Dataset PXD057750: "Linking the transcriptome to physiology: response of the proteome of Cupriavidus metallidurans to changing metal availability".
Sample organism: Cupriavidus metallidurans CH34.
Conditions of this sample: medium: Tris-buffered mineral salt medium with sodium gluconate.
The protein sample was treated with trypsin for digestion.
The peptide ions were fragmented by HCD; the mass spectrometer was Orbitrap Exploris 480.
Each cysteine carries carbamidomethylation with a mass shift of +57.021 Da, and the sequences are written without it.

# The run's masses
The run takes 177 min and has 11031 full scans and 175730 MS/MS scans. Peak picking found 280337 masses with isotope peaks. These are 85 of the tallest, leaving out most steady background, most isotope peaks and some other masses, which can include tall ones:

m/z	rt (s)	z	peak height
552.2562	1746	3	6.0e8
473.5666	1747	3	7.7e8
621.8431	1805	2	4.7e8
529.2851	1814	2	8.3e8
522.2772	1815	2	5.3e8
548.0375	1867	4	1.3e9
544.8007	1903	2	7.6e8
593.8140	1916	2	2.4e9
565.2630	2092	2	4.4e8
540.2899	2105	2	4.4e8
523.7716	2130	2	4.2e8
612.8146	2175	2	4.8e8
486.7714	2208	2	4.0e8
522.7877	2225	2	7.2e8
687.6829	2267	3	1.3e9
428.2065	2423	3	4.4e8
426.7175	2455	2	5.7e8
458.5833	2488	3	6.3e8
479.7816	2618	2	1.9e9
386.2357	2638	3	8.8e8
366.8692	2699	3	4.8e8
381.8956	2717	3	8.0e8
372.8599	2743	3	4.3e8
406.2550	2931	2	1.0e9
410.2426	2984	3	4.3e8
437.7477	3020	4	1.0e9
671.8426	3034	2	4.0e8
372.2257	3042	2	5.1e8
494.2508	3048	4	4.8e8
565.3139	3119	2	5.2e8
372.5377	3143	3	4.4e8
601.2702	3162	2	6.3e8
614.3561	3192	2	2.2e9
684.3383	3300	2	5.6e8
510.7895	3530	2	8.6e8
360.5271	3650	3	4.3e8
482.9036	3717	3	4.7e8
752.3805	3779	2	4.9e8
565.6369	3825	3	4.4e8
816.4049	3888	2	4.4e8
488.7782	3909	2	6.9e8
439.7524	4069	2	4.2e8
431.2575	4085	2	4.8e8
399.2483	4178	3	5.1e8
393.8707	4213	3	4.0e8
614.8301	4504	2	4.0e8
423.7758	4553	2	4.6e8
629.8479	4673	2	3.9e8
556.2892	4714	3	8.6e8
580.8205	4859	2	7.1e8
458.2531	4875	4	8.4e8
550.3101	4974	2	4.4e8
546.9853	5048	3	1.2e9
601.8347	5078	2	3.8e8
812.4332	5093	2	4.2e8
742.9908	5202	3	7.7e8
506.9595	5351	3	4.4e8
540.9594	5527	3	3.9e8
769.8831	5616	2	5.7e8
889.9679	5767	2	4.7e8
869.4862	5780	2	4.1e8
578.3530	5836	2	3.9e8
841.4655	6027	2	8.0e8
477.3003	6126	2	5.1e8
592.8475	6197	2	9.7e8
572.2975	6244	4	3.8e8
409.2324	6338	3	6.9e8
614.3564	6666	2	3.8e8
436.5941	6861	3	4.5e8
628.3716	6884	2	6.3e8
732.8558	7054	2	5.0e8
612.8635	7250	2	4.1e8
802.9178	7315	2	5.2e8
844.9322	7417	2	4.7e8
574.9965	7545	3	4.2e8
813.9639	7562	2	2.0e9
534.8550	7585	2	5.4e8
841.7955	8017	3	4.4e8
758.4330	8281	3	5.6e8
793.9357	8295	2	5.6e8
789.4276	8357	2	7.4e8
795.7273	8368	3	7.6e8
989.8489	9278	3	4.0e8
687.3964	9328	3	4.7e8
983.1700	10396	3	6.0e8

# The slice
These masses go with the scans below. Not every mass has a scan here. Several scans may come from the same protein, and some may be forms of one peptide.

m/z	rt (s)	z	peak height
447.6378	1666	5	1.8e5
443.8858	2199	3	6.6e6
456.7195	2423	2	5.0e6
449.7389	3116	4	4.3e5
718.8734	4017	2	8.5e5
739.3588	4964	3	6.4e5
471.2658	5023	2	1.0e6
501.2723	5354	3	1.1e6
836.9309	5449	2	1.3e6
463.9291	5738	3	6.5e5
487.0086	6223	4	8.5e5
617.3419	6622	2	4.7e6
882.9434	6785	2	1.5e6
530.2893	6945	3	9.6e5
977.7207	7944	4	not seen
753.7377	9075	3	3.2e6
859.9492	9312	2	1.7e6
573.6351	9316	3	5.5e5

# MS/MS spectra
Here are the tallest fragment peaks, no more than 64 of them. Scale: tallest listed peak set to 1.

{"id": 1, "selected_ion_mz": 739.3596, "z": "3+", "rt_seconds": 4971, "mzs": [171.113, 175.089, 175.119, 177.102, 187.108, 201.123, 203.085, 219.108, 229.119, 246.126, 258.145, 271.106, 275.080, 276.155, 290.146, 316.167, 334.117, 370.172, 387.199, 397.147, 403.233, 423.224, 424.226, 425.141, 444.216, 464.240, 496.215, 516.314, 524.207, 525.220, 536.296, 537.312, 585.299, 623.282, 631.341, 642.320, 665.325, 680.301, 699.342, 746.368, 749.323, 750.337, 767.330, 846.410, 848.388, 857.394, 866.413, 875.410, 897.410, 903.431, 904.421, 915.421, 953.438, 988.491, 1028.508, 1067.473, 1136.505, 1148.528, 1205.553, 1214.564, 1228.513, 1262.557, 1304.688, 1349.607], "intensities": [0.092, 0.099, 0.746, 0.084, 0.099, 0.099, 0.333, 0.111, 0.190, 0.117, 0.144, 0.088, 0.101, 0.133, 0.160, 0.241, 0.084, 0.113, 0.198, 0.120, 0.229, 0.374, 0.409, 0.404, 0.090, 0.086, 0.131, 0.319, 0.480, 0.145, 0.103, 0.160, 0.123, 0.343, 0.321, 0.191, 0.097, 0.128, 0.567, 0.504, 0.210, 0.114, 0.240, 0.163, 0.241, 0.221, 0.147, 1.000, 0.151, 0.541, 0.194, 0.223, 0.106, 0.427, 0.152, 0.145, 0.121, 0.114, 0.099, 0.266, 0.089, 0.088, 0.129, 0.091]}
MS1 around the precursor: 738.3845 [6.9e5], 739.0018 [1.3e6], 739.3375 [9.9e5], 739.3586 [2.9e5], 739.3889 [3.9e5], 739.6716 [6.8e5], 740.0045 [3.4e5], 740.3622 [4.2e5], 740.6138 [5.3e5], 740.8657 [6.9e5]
Sequence: VEVAHESYIADVGFGGPTPDR (prob. 99%)
What each peak is: 175.119 [y1]; 201.123 [a2]; 229.119 [b2]; 290.146 [y2]; 370.172 [y3-NH3]; 387.199 [y3]; 585.299 [y5]; 642.320 [y6]; 665.325 [b6]; 699.342 [y7]; 846.410 [y8]; 897.410 [b8-H2O]; 903.431 [y9]; 915.421 [b8]; 1028.508 [b9]; 1214.564 [b11]
Probably mixed in: DDGHVVGSVSGGCIEDDIIDR/3 at m/z 739.00, with 403.233 [y3]; 425.141 [b4]; 516.314 [y4]; 524.207 [b5]; 623.282 [b6]; 631.341 [y5]; 680.301 [b7]; 746.368 [y6]; 767.330 [b8]; 875.410 [y7]; 953.438 [b10]; 988.491 [y8]; 1067.473 [b12]; 1148.528 [y9]; 1205.553 [y10]; 1349.607 [y12]

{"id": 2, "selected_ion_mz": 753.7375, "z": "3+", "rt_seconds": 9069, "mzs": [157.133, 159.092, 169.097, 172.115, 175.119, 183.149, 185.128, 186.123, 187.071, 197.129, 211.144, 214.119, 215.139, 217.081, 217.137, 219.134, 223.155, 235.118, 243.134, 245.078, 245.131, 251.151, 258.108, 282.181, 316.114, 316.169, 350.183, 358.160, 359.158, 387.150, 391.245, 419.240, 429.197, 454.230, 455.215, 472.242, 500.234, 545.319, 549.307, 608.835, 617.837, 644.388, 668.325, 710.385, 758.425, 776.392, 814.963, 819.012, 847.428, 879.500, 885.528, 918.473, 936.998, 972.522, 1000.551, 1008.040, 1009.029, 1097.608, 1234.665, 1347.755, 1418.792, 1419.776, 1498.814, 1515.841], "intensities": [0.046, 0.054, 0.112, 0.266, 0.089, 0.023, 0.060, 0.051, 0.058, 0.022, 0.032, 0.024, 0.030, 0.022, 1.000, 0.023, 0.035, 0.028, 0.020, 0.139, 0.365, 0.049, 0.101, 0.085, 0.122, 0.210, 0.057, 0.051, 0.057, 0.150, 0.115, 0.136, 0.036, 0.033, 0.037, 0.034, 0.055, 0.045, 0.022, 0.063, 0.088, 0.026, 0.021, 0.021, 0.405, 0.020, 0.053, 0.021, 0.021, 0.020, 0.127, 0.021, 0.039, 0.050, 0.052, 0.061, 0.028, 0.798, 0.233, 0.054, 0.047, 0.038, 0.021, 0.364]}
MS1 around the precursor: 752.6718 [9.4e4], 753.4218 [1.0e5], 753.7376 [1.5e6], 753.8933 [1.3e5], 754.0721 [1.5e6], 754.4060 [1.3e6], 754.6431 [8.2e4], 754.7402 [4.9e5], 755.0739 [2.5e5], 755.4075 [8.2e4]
Sequence: MLAADEIPALHPDQLVAWLR (prob. 99%)
What each peak is: 157.133 [internal LA-CO]; 159.092 [Imm-W]; 169.097 [internal PA]; 175.119 [y1]; 183.149 [internal IP-CO]; 185.128 [internal LA]; 187.071 [internal AD]; 211.144 [internal IP]; 215.139 [internal EI-CO]; 217.081 [internal DE-CO]; 217.137 [a2]; 223.155 [internal LH-CO]; 235.118 [internal HP]; 243.134 [internal EI]; 245.078 [internal DE]; 245.131 [b2]; 251.151 [internal LH]; 258.108 [internal AAD]; 282.181 [internal IPA]; 316.114 [internal ADE]; 316.169 [b3]; 358.160 [internal DEI]; 387.150 [internal AADE]; 419.240 [internal PALH]; 429.197 [internal ADEI]; 454.230 [internal PDQL]; 455.215 [internal DEIP]; 545.319 [y4]; 549.307 [y9²⁺]; 608.835 [y10-H2O²⁺]; 617.837 [y10²⁺]; 644.388 [y5]; 758.425 [y13²⁺]; 814.963 [y14²⁺]; 885.528 [y7]; 936.998 [y16²⁺]; 972.522 [y17²⁺]; 1000.551 [y8]; 1008.040 [y18²⁺]; 1097.608 [y9]; 1234.665 [y10]; 1347.755 [y11]; 1418.792 [y12]; 1498.814 [y13-NH3]; 1515.841 [y13]

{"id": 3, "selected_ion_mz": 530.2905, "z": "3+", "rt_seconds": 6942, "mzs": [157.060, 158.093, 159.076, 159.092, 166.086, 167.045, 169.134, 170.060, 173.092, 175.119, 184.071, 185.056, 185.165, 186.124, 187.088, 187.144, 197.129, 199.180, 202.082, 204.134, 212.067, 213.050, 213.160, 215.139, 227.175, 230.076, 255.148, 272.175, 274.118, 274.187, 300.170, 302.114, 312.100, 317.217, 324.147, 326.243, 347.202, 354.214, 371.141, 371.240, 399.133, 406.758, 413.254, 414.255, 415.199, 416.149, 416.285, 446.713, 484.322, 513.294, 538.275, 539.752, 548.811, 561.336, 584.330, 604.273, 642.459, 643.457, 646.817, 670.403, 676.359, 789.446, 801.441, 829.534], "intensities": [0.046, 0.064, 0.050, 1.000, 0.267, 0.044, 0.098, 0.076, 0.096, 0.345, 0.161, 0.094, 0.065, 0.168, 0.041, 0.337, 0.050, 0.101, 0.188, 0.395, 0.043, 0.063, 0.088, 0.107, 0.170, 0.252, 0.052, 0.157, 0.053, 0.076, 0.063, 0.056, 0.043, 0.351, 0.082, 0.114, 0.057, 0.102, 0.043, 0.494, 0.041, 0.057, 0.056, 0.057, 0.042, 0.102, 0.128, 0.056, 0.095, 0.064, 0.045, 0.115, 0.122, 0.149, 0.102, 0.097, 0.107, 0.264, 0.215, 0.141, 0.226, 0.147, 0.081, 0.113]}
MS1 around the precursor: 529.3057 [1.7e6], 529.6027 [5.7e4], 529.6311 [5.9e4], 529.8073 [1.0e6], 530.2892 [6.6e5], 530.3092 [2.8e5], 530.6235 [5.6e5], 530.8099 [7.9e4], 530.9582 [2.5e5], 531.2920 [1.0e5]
Sequence: TALASADAVIDTLATR (prob. 90%)
What each peak is: 158.093 [y1-NH3]; 173.092 [b2]; 175.119 [y1]; 347.202 [y3]; 561.336 [y5]; 676.359 [y6]; 789.446 [y7]

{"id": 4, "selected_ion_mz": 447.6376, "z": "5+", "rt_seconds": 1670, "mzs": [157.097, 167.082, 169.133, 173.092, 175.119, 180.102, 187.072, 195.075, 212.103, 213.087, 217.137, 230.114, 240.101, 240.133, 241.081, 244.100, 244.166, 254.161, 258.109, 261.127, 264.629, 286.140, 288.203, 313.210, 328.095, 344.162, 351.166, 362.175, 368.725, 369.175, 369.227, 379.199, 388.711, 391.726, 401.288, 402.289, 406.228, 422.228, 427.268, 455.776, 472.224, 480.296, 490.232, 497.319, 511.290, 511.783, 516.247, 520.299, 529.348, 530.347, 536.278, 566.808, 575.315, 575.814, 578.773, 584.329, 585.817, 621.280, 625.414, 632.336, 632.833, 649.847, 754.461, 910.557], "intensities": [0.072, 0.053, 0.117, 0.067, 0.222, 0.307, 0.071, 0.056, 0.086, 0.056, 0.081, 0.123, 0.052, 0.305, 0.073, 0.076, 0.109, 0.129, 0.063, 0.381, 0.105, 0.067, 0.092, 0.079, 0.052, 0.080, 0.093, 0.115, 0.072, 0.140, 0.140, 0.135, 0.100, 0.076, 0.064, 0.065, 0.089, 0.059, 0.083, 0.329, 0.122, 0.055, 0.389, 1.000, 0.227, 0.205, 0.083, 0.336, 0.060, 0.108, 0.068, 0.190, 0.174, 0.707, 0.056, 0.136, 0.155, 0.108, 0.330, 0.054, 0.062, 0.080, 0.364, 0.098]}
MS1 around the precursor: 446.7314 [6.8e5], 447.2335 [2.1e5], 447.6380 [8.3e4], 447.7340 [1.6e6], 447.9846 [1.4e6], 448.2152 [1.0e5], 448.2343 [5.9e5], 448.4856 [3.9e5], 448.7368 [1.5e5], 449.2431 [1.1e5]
Sequence: unassigned
Part of the spectrum fits: IM[+15.9949]TQMQEGVEKPRPK/4 at m/z 447.73, with 244.166 [y2]; 261.127 [b2]; 362.175 [b3]; 490.232 [b4]; 497.319 [y4]; 625.414 [y5]; 754.461 [y6]

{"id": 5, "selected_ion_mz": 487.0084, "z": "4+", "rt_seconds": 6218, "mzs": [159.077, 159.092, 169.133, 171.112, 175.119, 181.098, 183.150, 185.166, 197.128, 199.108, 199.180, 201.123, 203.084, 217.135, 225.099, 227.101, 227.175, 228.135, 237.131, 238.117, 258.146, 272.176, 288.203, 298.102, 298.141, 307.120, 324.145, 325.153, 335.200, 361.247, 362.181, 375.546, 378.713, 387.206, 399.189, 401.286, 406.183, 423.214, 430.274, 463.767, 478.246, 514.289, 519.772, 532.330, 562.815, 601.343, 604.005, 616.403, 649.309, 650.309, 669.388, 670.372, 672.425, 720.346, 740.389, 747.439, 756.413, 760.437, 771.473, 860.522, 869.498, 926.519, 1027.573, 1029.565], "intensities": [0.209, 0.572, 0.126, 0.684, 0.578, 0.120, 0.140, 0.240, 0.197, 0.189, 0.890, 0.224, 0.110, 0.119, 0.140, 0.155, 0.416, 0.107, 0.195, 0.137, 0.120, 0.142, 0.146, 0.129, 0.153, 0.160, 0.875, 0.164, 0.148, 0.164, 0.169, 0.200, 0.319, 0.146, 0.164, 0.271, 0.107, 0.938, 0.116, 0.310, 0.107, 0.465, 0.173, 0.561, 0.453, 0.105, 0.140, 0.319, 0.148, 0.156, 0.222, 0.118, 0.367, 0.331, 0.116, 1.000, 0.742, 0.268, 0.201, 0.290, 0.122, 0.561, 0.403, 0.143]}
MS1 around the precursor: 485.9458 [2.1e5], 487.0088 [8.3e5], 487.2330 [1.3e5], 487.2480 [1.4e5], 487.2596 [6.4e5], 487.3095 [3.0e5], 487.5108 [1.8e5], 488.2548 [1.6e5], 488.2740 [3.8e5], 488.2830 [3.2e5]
Sequence: WHVPEATPTGLSHMLLR (prob. 99%)
What each peak is: 159.077 [internal TG]; 159.092 [Imm-W]; 169.133 [internal VP-CO]; 171.112 [internal GL]; 175.119 [y1]; 181.098 [internal TP-H2O]; 197.128 [internal VP]; 199.108 [internal TP]; 199.180 [internal LL-CO]; 201.123 [internal LS]; 225.099 [internal SH]; 227.101 [internal PE]; 227.175 [internal LL]; 258.146 [internal GLS]; 288.203 [y2]; 298.141 [internal PEA]; 324.145 [b2]; 335.200 [y5²⁺]; 375.546 [y10³⁺]; 378.713 [y6²⁺]; 399.189 [internal PEAT]; 401.286 [y3]; 423.214 [b3]; 463.767 [y8²⁺]; 514.289 [y9²⁺]; 532.330 [y4]; 562.815 [y10²⁺]; 649.309 [b5]; 669.388 [y5]; 720.346 [b6]; 756.413 [y6]; 869.498 [y7]; 926.519 [y8]; 1027.573 [y9]

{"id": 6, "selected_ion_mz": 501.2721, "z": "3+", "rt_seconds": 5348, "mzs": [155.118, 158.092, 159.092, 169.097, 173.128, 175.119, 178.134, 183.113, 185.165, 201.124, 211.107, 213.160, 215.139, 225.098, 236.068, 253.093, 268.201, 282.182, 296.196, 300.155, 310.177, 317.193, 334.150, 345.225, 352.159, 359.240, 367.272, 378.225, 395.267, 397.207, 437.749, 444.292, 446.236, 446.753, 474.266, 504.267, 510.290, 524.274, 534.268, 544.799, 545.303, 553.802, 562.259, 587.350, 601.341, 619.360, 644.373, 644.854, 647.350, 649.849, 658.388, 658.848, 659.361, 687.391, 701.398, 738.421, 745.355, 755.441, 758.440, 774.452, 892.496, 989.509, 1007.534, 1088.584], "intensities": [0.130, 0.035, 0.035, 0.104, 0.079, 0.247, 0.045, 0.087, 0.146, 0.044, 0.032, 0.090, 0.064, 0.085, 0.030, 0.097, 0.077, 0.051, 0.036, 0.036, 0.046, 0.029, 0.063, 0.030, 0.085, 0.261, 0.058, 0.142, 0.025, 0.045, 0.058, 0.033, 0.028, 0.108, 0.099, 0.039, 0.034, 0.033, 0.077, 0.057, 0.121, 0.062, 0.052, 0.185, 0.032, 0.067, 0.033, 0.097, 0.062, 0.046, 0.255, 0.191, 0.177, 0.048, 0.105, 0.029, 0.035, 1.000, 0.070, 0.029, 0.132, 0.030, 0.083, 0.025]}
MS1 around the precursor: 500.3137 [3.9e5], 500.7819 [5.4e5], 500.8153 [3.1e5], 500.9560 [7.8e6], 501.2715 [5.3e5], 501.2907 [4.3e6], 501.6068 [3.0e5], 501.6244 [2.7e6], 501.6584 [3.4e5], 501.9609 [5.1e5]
Sequence: LPAGDYQLVVEAAR (prob. 90%)
What each peak is: 158.092 [y1-NH3]; 175.119 [y1]; 282.182 [b3]; 317.193 [y3]; 446.236 [y4]; 545.303 [y5]; 644.373 [y6]; 745.355 [b7]

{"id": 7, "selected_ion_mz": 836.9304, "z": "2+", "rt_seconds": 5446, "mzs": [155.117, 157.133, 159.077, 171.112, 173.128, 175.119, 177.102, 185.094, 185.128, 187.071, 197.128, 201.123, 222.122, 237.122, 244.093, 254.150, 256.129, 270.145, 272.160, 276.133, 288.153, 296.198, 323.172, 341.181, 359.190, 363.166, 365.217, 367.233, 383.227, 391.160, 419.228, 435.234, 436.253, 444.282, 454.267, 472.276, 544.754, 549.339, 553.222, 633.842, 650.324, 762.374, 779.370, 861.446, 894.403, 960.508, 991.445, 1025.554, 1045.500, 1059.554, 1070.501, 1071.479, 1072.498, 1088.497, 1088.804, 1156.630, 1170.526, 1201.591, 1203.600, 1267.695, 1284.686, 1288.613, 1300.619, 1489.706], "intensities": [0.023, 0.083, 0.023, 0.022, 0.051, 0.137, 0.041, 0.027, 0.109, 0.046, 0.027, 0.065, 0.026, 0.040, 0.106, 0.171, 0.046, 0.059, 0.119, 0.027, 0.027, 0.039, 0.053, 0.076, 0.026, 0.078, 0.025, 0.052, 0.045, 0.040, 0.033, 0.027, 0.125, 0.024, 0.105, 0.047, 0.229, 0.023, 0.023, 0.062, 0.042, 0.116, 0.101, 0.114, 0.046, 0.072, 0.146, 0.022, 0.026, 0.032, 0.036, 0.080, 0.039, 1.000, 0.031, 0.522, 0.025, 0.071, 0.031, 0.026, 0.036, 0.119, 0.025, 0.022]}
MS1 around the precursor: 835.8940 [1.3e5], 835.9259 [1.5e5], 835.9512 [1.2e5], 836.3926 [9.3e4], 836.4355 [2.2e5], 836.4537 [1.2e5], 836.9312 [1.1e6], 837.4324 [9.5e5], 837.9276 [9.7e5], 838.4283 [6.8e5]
Sequence: ALSLSLPPDENTPYR (prob. 99%)
What each peak is: 157.133 [a2]; 173.128 [internal LS-CO]; 175.119 [y1]; 185.128 [b2]; 201.123 [internal LS]; 244.093 [internal EN]; 254.150 [b3-H2O]; 270.145 [internal SLS-H2O]; 272.160 [b3]; 288.153 [internal SLS]; 367.233 [b4-H2O]; 435.234 [y3]; 444.282 [a5]; 454.267 [b5-H2O]; 472.276 [b5]; 544.754 [y9²⁺]; 553.222 [internal PPDEN]; 650.324 [y5]; 779.370 [y6]; 991.445 [y8]; 1071.479 [y9-NH3]; 1088.497 [y9]; 1201.591 [y10]; 1288.613 [y11]

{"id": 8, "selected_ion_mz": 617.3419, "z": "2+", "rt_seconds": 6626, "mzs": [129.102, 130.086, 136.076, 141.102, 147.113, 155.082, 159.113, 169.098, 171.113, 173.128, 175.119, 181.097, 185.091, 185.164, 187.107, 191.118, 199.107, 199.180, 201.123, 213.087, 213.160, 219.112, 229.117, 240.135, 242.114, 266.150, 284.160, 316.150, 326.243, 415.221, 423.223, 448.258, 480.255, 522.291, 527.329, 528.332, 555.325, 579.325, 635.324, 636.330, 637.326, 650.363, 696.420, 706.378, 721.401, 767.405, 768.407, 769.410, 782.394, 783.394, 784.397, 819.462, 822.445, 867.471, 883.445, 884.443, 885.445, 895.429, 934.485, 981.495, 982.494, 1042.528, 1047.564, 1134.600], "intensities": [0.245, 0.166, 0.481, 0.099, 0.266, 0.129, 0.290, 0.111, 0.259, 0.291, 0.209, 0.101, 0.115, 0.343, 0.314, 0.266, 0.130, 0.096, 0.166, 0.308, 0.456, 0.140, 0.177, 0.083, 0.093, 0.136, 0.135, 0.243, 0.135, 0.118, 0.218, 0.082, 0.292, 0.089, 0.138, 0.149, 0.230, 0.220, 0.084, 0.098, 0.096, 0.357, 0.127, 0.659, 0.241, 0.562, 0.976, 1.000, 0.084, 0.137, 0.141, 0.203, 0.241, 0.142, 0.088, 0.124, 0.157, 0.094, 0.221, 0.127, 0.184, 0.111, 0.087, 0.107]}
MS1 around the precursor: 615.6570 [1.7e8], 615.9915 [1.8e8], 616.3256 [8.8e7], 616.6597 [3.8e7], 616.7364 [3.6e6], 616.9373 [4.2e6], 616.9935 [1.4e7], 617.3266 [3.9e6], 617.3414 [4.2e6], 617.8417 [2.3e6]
Sequence: VSIDLPSVFEK (prob. 99%)
What each peak is: 129.102 [y1-H2O]; 130.086 [y1-NH3]; 147.113 [y1]; 159.113 [a2]; 169.098 [b2-H2O]; 187.107 [b2]; 266.150 [internal PSV-H2O]; 284.160 [internal PSV]; 316.150 [internal SID]; 415.221 [b4]; 423.223 [y3]; 522.291 [y4]; 706.378 [y6]; 819.462 [y7]; 934.485 [y8]; 1047.564 [y9]; 1134.600 [y10]

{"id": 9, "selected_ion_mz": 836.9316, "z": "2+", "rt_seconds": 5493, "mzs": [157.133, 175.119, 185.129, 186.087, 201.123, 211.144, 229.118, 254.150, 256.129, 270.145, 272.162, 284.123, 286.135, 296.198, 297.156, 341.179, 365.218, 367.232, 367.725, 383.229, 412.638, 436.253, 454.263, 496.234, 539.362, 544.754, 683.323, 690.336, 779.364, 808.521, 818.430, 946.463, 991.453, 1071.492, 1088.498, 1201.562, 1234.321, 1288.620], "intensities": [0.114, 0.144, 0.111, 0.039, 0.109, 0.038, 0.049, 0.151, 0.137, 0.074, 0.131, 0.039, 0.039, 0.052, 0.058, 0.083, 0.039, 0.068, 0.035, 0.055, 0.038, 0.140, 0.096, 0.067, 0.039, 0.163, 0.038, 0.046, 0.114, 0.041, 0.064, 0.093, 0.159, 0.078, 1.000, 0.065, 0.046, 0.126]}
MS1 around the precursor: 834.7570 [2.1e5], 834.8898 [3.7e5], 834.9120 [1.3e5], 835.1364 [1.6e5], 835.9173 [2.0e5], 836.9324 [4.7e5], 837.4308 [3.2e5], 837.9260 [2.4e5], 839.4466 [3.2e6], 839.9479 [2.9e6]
Same precursor as scan 7. Shared peaks include scan 7's b2, b3, y1, y6, y8, y9, y9²⁺ and y11.
Sequence: ALSLSLPPDENTPYR (prob. 99%)
What each peak is: 157.133 [a2]; 175.119 [y1]; 185.129 [b2]; 201.123 [internal LS]; 211.144 [internal LP]; 254.150 [b3-H2O]; 272.162 [b3]; 367.232 [b4-H2O]; 454.263 [b5-H2O]; 496.234 [y8²⁺]; 544.754 [y9²⁺]; 779.364 [y6]; 991.453 [y8]; 1071.492 [y9-NH3]; 1088.498 [y9]; 1288.620 [y11]

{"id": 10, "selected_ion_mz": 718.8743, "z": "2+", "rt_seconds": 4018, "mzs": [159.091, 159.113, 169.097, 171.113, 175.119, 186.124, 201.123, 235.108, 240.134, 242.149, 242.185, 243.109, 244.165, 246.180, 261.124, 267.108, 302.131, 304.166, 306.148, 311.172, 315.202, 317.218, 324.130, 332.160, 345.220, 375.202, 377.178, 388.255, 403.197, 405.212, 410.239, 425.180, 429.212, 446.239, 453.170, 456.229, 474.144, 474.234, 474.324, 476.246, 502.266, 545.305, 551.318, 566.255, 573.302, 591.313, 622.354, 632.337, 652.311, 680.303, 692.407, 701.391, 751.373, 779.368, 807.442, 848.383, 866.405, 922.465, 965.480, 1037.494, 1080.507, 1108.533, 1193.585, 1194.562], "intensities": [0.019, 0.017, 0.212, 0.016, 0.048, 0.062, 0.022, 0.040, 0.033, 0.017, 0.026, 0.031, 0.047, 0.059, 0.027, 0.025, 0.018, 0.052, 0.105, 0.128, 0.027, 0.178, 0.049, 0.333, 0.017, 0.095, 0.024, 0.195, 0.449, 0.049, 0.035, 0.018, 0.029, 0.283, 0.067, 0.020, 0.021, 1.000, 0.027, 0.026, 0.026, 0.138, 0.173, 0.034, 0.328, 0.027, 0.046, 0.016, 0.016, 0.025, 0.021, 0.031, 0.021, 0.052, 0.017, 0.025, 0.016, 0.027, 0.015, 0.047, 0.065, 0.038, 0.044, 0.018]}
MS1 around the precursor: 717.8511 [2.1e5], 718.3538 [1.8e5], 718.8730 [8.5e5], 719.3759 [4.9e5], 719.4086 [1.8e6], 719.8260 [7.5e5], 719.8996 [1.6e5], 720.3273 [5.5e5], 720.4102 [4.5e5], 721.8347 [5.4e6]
Sequence: GEHELGGVSVDLKP (prob. 99%)
What each peak is: 244.165 [y2]; 324.130 [b3]; 425.180 [a4]; 453.170 [b4]; 474.234 [b10-H2O²⁺]; 566.255 [b5]; 652.311 [a7]; 680.303 [b7]; 751.373 [a8]; 779.368 [b8]; 848.383 [b9-H2O]; 866.405 [b9]; 965.480 [b10]; 1080.507 [b11]; 1193.585 [b12]
Probably mixed in: DSQADDDFSIVAR/2 at m/z 719.83, with 175.119 [y1]; 692.407 [y6]; 807.442 [y7]; 922.465 [y8]; 1037.494 [y9]; 1108.533 [y10]

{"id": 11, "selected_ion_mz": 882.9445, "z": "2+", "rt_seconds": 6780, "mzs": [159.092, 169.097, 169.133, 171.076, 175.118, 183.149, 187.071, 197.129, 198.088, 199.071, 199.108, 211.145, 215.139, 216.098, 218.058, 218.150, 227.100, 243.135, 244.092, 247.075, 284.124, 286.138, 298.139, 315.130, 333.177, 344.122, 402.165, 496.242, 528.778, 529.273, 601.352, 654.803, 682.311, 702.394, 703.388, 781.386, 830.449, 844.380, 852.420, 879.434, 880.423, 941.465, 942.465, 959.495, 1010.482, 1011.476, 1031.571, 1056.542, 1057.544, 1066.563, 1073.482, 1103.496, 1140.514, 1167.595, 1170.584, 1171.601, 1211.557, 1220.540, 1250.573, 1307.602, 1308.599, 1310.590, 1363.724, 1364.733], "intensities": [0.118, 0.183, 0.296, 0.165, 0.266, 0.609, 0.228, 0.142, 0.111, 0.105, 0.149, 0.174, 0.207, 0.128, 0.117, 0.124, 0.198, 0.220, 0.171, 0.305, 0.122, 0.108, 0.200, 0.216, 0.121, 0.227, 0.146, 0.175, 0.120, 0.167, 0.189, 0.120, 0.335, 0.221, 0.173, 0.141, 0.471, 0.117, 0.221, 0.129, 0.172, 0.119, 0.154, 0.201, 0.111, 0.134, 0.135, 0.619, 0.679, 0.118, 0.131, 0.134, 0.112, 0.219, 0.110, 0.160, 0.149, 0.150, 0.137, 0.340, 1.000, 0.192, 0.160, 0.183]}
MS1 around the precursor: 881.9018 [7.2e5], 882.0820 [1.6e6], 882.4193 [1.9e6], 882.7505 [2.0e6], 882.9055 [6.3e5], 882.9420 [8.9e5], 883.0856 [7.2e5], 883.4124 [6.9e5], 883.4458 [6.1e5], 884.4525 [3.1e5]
Sequence: ADQSPVTTLAVWYDAK (prob. 99%)
What each peak is: 159.092 [Imm-W]; 187.071 [b2]; 218.150 [y2]; 315.130 [b3]; 333.177 [y3]; 402.165 [b4]; 496.242 [y4]; 682.311 [y5]; 781.386 [y6]; 852.420 [y7]; 1066.563 [y9]; 1167.595 [y10]; 1363.724 [y12]; 1364.733 [y12 M+1]
Probably mixed in: IEAGEVEDVLMGCANPEGATGANIAR/3 at m/z 882.08, with 175.118 [y1]; 243.135 [b2]; 702.394 [y7]; 830.449 [y9]; 959.495 [y10]; 1056.542 [y11]; 1170.584 [y12]

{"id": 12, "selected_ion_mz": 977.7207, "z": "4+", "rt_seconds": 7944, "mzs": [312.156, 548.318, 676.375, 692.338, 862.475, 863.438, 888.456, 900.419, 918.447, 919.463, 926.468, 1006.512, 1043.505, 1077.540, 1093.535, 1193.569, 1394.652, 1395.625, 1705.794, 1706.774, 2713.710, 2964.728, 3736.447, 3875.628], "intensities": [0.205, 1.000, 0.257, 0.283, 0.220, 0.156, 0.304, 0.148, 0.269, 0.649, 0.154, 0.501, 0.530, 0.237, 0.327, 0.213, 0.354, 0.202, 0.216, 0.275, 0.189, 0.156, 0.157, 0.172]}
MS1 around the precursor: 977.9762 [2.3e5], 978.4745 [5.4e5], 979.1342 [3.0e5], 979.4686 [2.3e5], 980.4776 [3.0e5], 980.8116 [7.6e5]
Sequence: LHPSPANALTGTGFHCLDLTVPDVSDDASGWQPIYR (prob. 60%)
What each peak is: 312.156 [internal VPD]; 548.318 [y4]; 676.375 [y5]; 919.463 [y7]; 1006.512 [y8]; 1043.505 [b20-H2O²⁺]; 1077.540 [y9]; 1093.535 [b21-NH3²⁺]; 1394.652 [y12]; 1705.794 [y15]

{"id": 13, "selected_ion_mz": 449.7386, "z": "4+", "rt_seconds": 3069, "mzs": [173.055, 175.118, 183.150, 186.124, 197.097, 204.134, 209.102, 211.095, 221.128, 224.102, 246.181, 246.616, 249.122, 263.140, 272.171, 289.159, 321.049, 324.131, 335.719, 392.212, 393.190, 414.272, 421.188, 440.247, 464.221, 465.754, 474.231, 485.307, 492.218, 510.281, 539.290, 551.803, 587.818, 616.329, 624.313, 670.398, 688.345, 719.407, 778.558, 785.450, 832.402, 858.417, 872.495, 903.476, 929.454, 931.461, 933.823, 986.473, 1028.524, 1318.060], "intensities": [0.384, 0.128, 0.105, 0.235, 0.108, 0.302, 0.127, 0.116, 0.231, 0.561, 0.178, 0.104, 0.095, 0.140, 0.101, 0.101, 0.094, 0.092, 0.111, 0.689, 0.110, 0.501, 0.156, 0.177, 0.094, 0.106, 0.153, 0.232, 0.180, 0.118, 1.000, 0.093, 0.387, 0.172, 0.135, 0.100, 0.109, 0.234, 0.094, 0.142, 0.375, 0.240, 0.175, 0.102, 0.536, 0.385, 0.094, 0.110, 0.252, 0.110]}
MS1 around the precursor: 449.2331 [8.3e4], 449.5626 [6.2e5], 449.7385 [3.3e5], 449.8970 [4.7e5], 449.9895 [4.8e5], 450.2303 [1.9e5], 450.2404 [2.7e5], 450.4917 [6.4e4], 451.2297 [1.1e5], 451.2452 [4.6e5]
Sequence: APGEHALTFSDGKAPLGK (prob. 90%)
What each peak is: 186.124 [y2-H2O]; 204.134 [y2]; 246.616 [b5²⁺]; 335.719 [y7²⁺]; 414.272 [y4]; 485.307 [y5]; 492.218 [b5]; 510.281 [y10²⁺]; 551.803 [y11-H2O²⁺]; 785.450 [y8]; 872.495 [y9]

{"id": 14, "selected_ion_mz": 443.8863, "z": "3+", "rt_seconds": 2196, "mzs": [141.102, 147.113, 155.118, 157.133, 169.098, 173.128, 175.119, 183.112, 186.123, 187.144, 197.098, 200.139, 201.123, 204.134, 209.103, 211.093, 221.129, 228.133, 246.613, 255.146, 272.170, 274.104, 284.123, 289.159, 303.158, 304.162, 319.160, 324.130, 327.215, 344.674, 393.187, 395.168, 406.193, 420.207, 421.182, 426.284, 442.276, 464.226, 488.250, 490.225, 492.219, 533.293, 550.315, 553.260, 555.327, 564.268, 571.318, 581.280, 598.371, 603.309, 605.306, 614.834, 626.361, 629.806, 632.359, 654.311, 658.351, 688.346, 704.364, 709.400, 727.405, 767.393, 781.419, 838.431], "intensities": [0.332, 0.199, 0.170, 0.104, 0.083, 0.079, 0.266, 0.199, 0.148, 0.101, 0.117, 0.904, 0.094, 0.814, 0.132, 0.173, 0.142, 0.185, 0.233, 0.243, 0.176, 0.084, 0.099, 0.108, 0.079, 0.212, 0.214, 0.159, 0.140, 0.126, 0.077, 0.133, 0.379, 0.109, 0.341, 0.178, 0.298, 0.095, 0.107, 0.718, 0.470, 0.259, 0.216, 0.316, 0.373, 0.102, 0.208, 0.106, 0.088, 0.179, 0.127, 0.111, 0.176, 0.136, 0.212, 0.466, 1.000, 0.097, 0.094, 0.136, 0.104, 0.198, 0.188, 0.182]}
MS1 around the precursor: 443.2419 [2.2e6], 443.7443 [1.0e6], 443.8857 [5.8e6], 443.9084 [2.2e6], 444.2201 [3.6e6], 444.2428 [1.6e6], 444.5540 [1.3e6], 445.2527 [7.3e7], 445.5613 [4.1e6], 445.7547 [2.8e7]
Relative to scan 13, the neutral mass is about 466.29 Da lighter. Shared peaks include that scan's b5, b5²⁺ and y2. Moved by the same mass: that scan's y8 to 319.160 (y3 here).
Sequence: APGEHALTFSDGK (prob. 99%)
What each peak is: 141.102 [a2]; 147.113 [y1]; 169.098 [b2]; 186.123 [y2-H2O]; 204.134 [y2]; 246.613 [b5²⁺]; 284.123 [internal PGE]; 319.160 [y3]; 324.130 [internal GEH]; 395.168 [internal GEHA]; 406.193 [y4]; 420.207 [y12³⁺]; 421.182 [internal PGEH]; 464.226 [a5]; 488.250 [y9²⁺]; 492.219 [b5]; 553.260 [y5]; 581.280 [y11²⁺]; 605.306 [internal PGEHAL]; 629.806 [y12²⁺]; 654.311 [y6]; 767.393 [y7]; 838.431 [y8]
Probably mixed in: RAVVEATLGEER/3 at m/z 443.91, with 175.119 [y1]; 304.162 [y2]; 327.215 [b3]; 426.284 [b4]; 490.225 [y4]; 555.327 [b5]; 603.309 [y5]; 626.361 [b6]; 727.405 [b7]

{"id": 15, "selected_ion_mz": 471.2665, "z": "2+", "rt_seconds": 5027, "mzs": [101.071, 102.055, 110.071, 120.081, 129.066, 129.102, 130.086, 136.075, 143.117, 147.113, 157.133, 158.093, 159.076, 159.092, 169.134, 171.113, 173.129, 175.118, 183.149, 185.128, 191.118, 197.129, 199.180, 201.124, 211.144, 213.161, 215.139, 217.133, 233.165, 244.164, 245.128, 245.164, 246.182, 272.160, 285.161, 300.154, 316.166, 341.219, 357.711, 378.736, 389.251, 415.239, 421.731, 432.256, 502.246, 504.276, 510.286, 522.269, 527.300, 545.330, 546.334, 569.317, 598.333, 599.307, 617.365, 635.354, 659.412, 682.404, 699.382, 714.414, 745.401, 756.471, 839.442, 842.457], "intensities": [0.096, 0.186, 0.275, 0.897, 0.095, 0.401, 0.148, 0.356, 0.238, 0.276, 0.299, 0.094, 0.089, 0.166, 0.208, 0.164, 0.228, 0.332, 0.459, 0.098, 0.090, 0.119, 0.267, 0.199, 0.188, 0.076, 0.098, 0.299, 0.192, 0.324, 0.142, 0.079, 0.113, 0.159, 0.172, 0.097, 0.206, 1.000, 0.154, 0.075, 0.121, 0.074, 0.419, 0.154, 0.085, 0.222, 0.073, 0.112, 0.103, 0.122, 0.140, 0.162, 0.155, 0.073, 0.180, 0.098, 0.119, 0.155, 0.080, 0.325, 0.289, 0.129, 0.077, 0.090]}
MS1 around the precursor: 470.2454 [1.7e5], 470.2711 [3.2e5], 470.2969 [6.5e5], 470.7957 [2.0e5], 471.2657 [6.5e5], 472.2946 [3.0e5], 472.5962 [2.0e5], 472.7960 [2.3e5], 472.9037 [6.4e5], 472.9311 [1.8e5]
Sequence: VPFAWPPK (prob. 99%)
What each peak is: 120.081 [Imm-F]; 129.102 [y1-H2O]; 130.086 [y1-NH3]; 147.113 [y1]; 159.092 [Imm-W]; 169.134 [a2]; 197.129 [b2]; 244.164 [y2]; 316.166 [internal PFA]; 341.219 [y3]; 415.239 [b4]; 421.731 [y7²⁺]; 502.246 [internal PFAW]; 527.300 [y4]; 598.333 [y5]; 745.401 [y6]; 842.457 [y7]

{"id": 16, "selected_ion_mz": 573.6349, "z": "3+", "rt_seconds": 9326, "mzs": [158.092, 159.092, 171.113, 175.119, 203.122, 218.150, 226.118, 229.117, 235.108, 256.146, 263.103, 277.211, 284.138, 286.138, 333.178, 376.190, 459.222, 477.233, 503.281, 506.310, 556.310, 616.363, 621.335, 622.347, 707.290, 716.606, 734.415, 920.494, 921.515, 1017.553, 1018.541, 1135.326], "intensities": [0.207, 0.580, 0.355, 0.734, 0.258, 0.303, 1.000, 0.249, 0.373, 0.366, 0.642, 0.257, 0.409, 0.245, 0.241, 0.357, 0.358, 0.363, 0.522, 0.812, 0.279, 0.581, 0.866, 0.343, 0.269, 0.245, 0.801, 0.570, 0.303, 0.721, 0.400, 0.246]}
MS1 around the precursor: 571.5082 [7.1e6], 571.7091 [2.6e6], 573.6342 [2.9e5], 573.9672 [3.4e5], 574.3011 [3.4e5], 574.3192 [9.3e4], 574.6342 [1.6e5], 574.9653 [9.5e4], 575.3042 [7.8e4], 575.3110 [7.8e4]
Sequence: FDLTPQPWIDFIAR (prob. 99%)
What each peak is: 158.092 [y1-NH3]; 159.092 [Imm-W]; 175.119 [y1]; 226.118 [internal PQ]; 229.117 [internal DL]; 235.108 [a2]; 256.146 [internal PW-CO]; 263.103 [b2]; 284.138 [internal PW]; 376.190 [b3]; 459.222 [b4-H2O]; 477.233 [b4]; 506.310 [y4]; 621.335 [y5]; 734.415 [y6]; 920.494 [y7]; 1017.553 [y8]

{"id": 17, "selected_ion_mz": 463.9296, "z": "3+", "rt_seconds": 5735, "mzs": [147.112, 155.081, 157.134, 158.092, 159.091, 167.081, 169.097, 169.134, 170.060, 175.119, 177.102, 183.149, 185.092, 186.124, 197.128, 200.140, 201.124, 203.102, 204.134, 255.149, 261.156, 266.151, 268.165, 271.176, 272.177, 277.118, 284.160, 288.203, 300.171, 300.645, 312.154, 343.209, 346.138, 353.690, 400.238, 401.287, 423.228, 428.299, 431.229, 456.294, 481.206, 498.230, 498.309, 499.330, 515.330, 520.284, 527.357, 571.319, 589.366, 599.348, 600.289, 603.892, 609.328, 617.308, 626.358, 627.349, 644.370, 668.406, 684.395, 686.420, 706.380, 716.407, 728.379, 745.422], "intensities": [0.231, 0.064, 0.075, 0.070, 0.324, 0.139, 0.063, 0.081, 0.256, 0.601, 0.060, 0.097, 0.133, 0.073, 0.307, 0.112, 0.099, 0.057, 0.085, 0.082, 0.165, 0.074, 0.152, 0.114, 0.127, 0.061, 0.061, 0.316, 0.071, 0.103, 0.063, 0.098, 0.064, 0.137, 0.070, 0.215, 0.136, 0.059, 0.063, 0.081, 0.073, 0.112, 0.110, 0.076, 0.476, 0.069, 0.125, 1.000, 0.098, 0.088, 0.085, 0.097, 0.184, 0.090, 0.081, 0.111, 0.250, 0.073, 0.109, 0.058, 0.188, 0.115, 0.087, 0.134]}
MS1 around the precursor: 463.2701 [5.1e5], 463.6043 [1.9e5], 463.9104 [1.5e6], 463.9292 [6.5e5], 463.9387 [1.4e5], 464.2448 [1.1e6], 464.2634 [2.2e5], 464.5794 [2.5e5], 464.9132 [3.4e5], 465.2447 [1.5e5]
Relative to scan 8, the neutral mass is about 156.10 Da heavier. Shared peaks include that scan's y1, y3 and y6. Shifted by that mass: that scan's b2 to 343.209 (b3 here), b4 to 571.319 (b5 here).
Sequence: RVSIDLPSVFEK (prob. 99%)
What each peak is: 147.112 [y1]; 266.151 [internal PSV-H2O]; 284.160 [internal PSV]; 343.209 [b3]; 353.690 [y6²⁺]; 423.228 [y3]; 428.299 [a4]; 431.229 [internal PSVF]; 456.294 [b4]; 571.319 [b5]; 609.328 [y5]; 684.395 [b6]; 706.380 [y6]

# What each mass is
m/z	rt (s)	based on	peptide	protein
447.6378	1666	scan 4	not assigned	-
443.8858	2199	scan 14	APGEHALTFSDGK	DUF2271 domain-containing protein (Q1LBH8)
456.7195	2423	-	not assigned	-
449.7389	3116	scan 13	APGEHALTFSDGKAPLGK	DUF2271 domain-containing protein (Q1LBH8)
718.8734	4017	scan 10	GEHELGGVSVDLKP	DUF2271 domain-containing protein (Q1LBH8)
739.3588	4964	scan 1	VEVAHESYIADVGFGGPTPDR	nhoA
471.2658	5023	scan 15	VPFAWPPK	DUF2271 domain-containing protein (Q1LBH8)
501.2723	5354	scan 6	LPAGDYQLVVEAAR	DUF2271 domain-containing protein (Q1LBH8)
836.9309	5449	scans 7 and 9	ALSLSLPPDENTPYR	nhoA
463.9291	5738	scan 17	RVSIDLPSVFEK	nhoA
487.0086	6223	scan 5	WHVPEATPTGLSHMLLR	nhoA
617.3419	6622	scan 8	VSIDLPSVFEK	nhoA
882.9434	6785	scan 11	ADQSPVTTLAVWYDAK	DUF2271 domain-containing protein (Q1LBH8)
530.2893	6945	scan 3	TALASADAVIDTLATR	nhoA
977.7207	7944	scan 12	LHPSPANALTGTGFHCLDLTVPDVSDDASGWQPIYR (uncertain)	nhoA, if the peptide is right
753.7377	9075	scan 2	MLAADEIPALHPDQLVAWLR	nhoA
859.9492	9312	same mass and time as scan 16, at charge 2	FDLTPQPWIDFIAR	nhoA
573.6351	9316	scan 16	FDLTPQPWIDFIAR	nhoA

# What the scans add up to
- Scans 1, 2, 3, 5, 7, 8, 9, 16 and 17: 8 peptides of Arylamine N-acetyltransferase (nhoA, Q1LE20). These scans cover residues 1-20, 59-70, 107-159, 196-209 and 255-270 of its 292 residues. Scan 12 may belong here too.
- Scans 6, 10, 11, 13, 14 and 15: 6 peptides of DUF2271 domain-containing protein (Rmet_5639, Q1LBH8). These scans cover residues 51-66, 103-134, 144-151 and 160-173 of its 173 residues.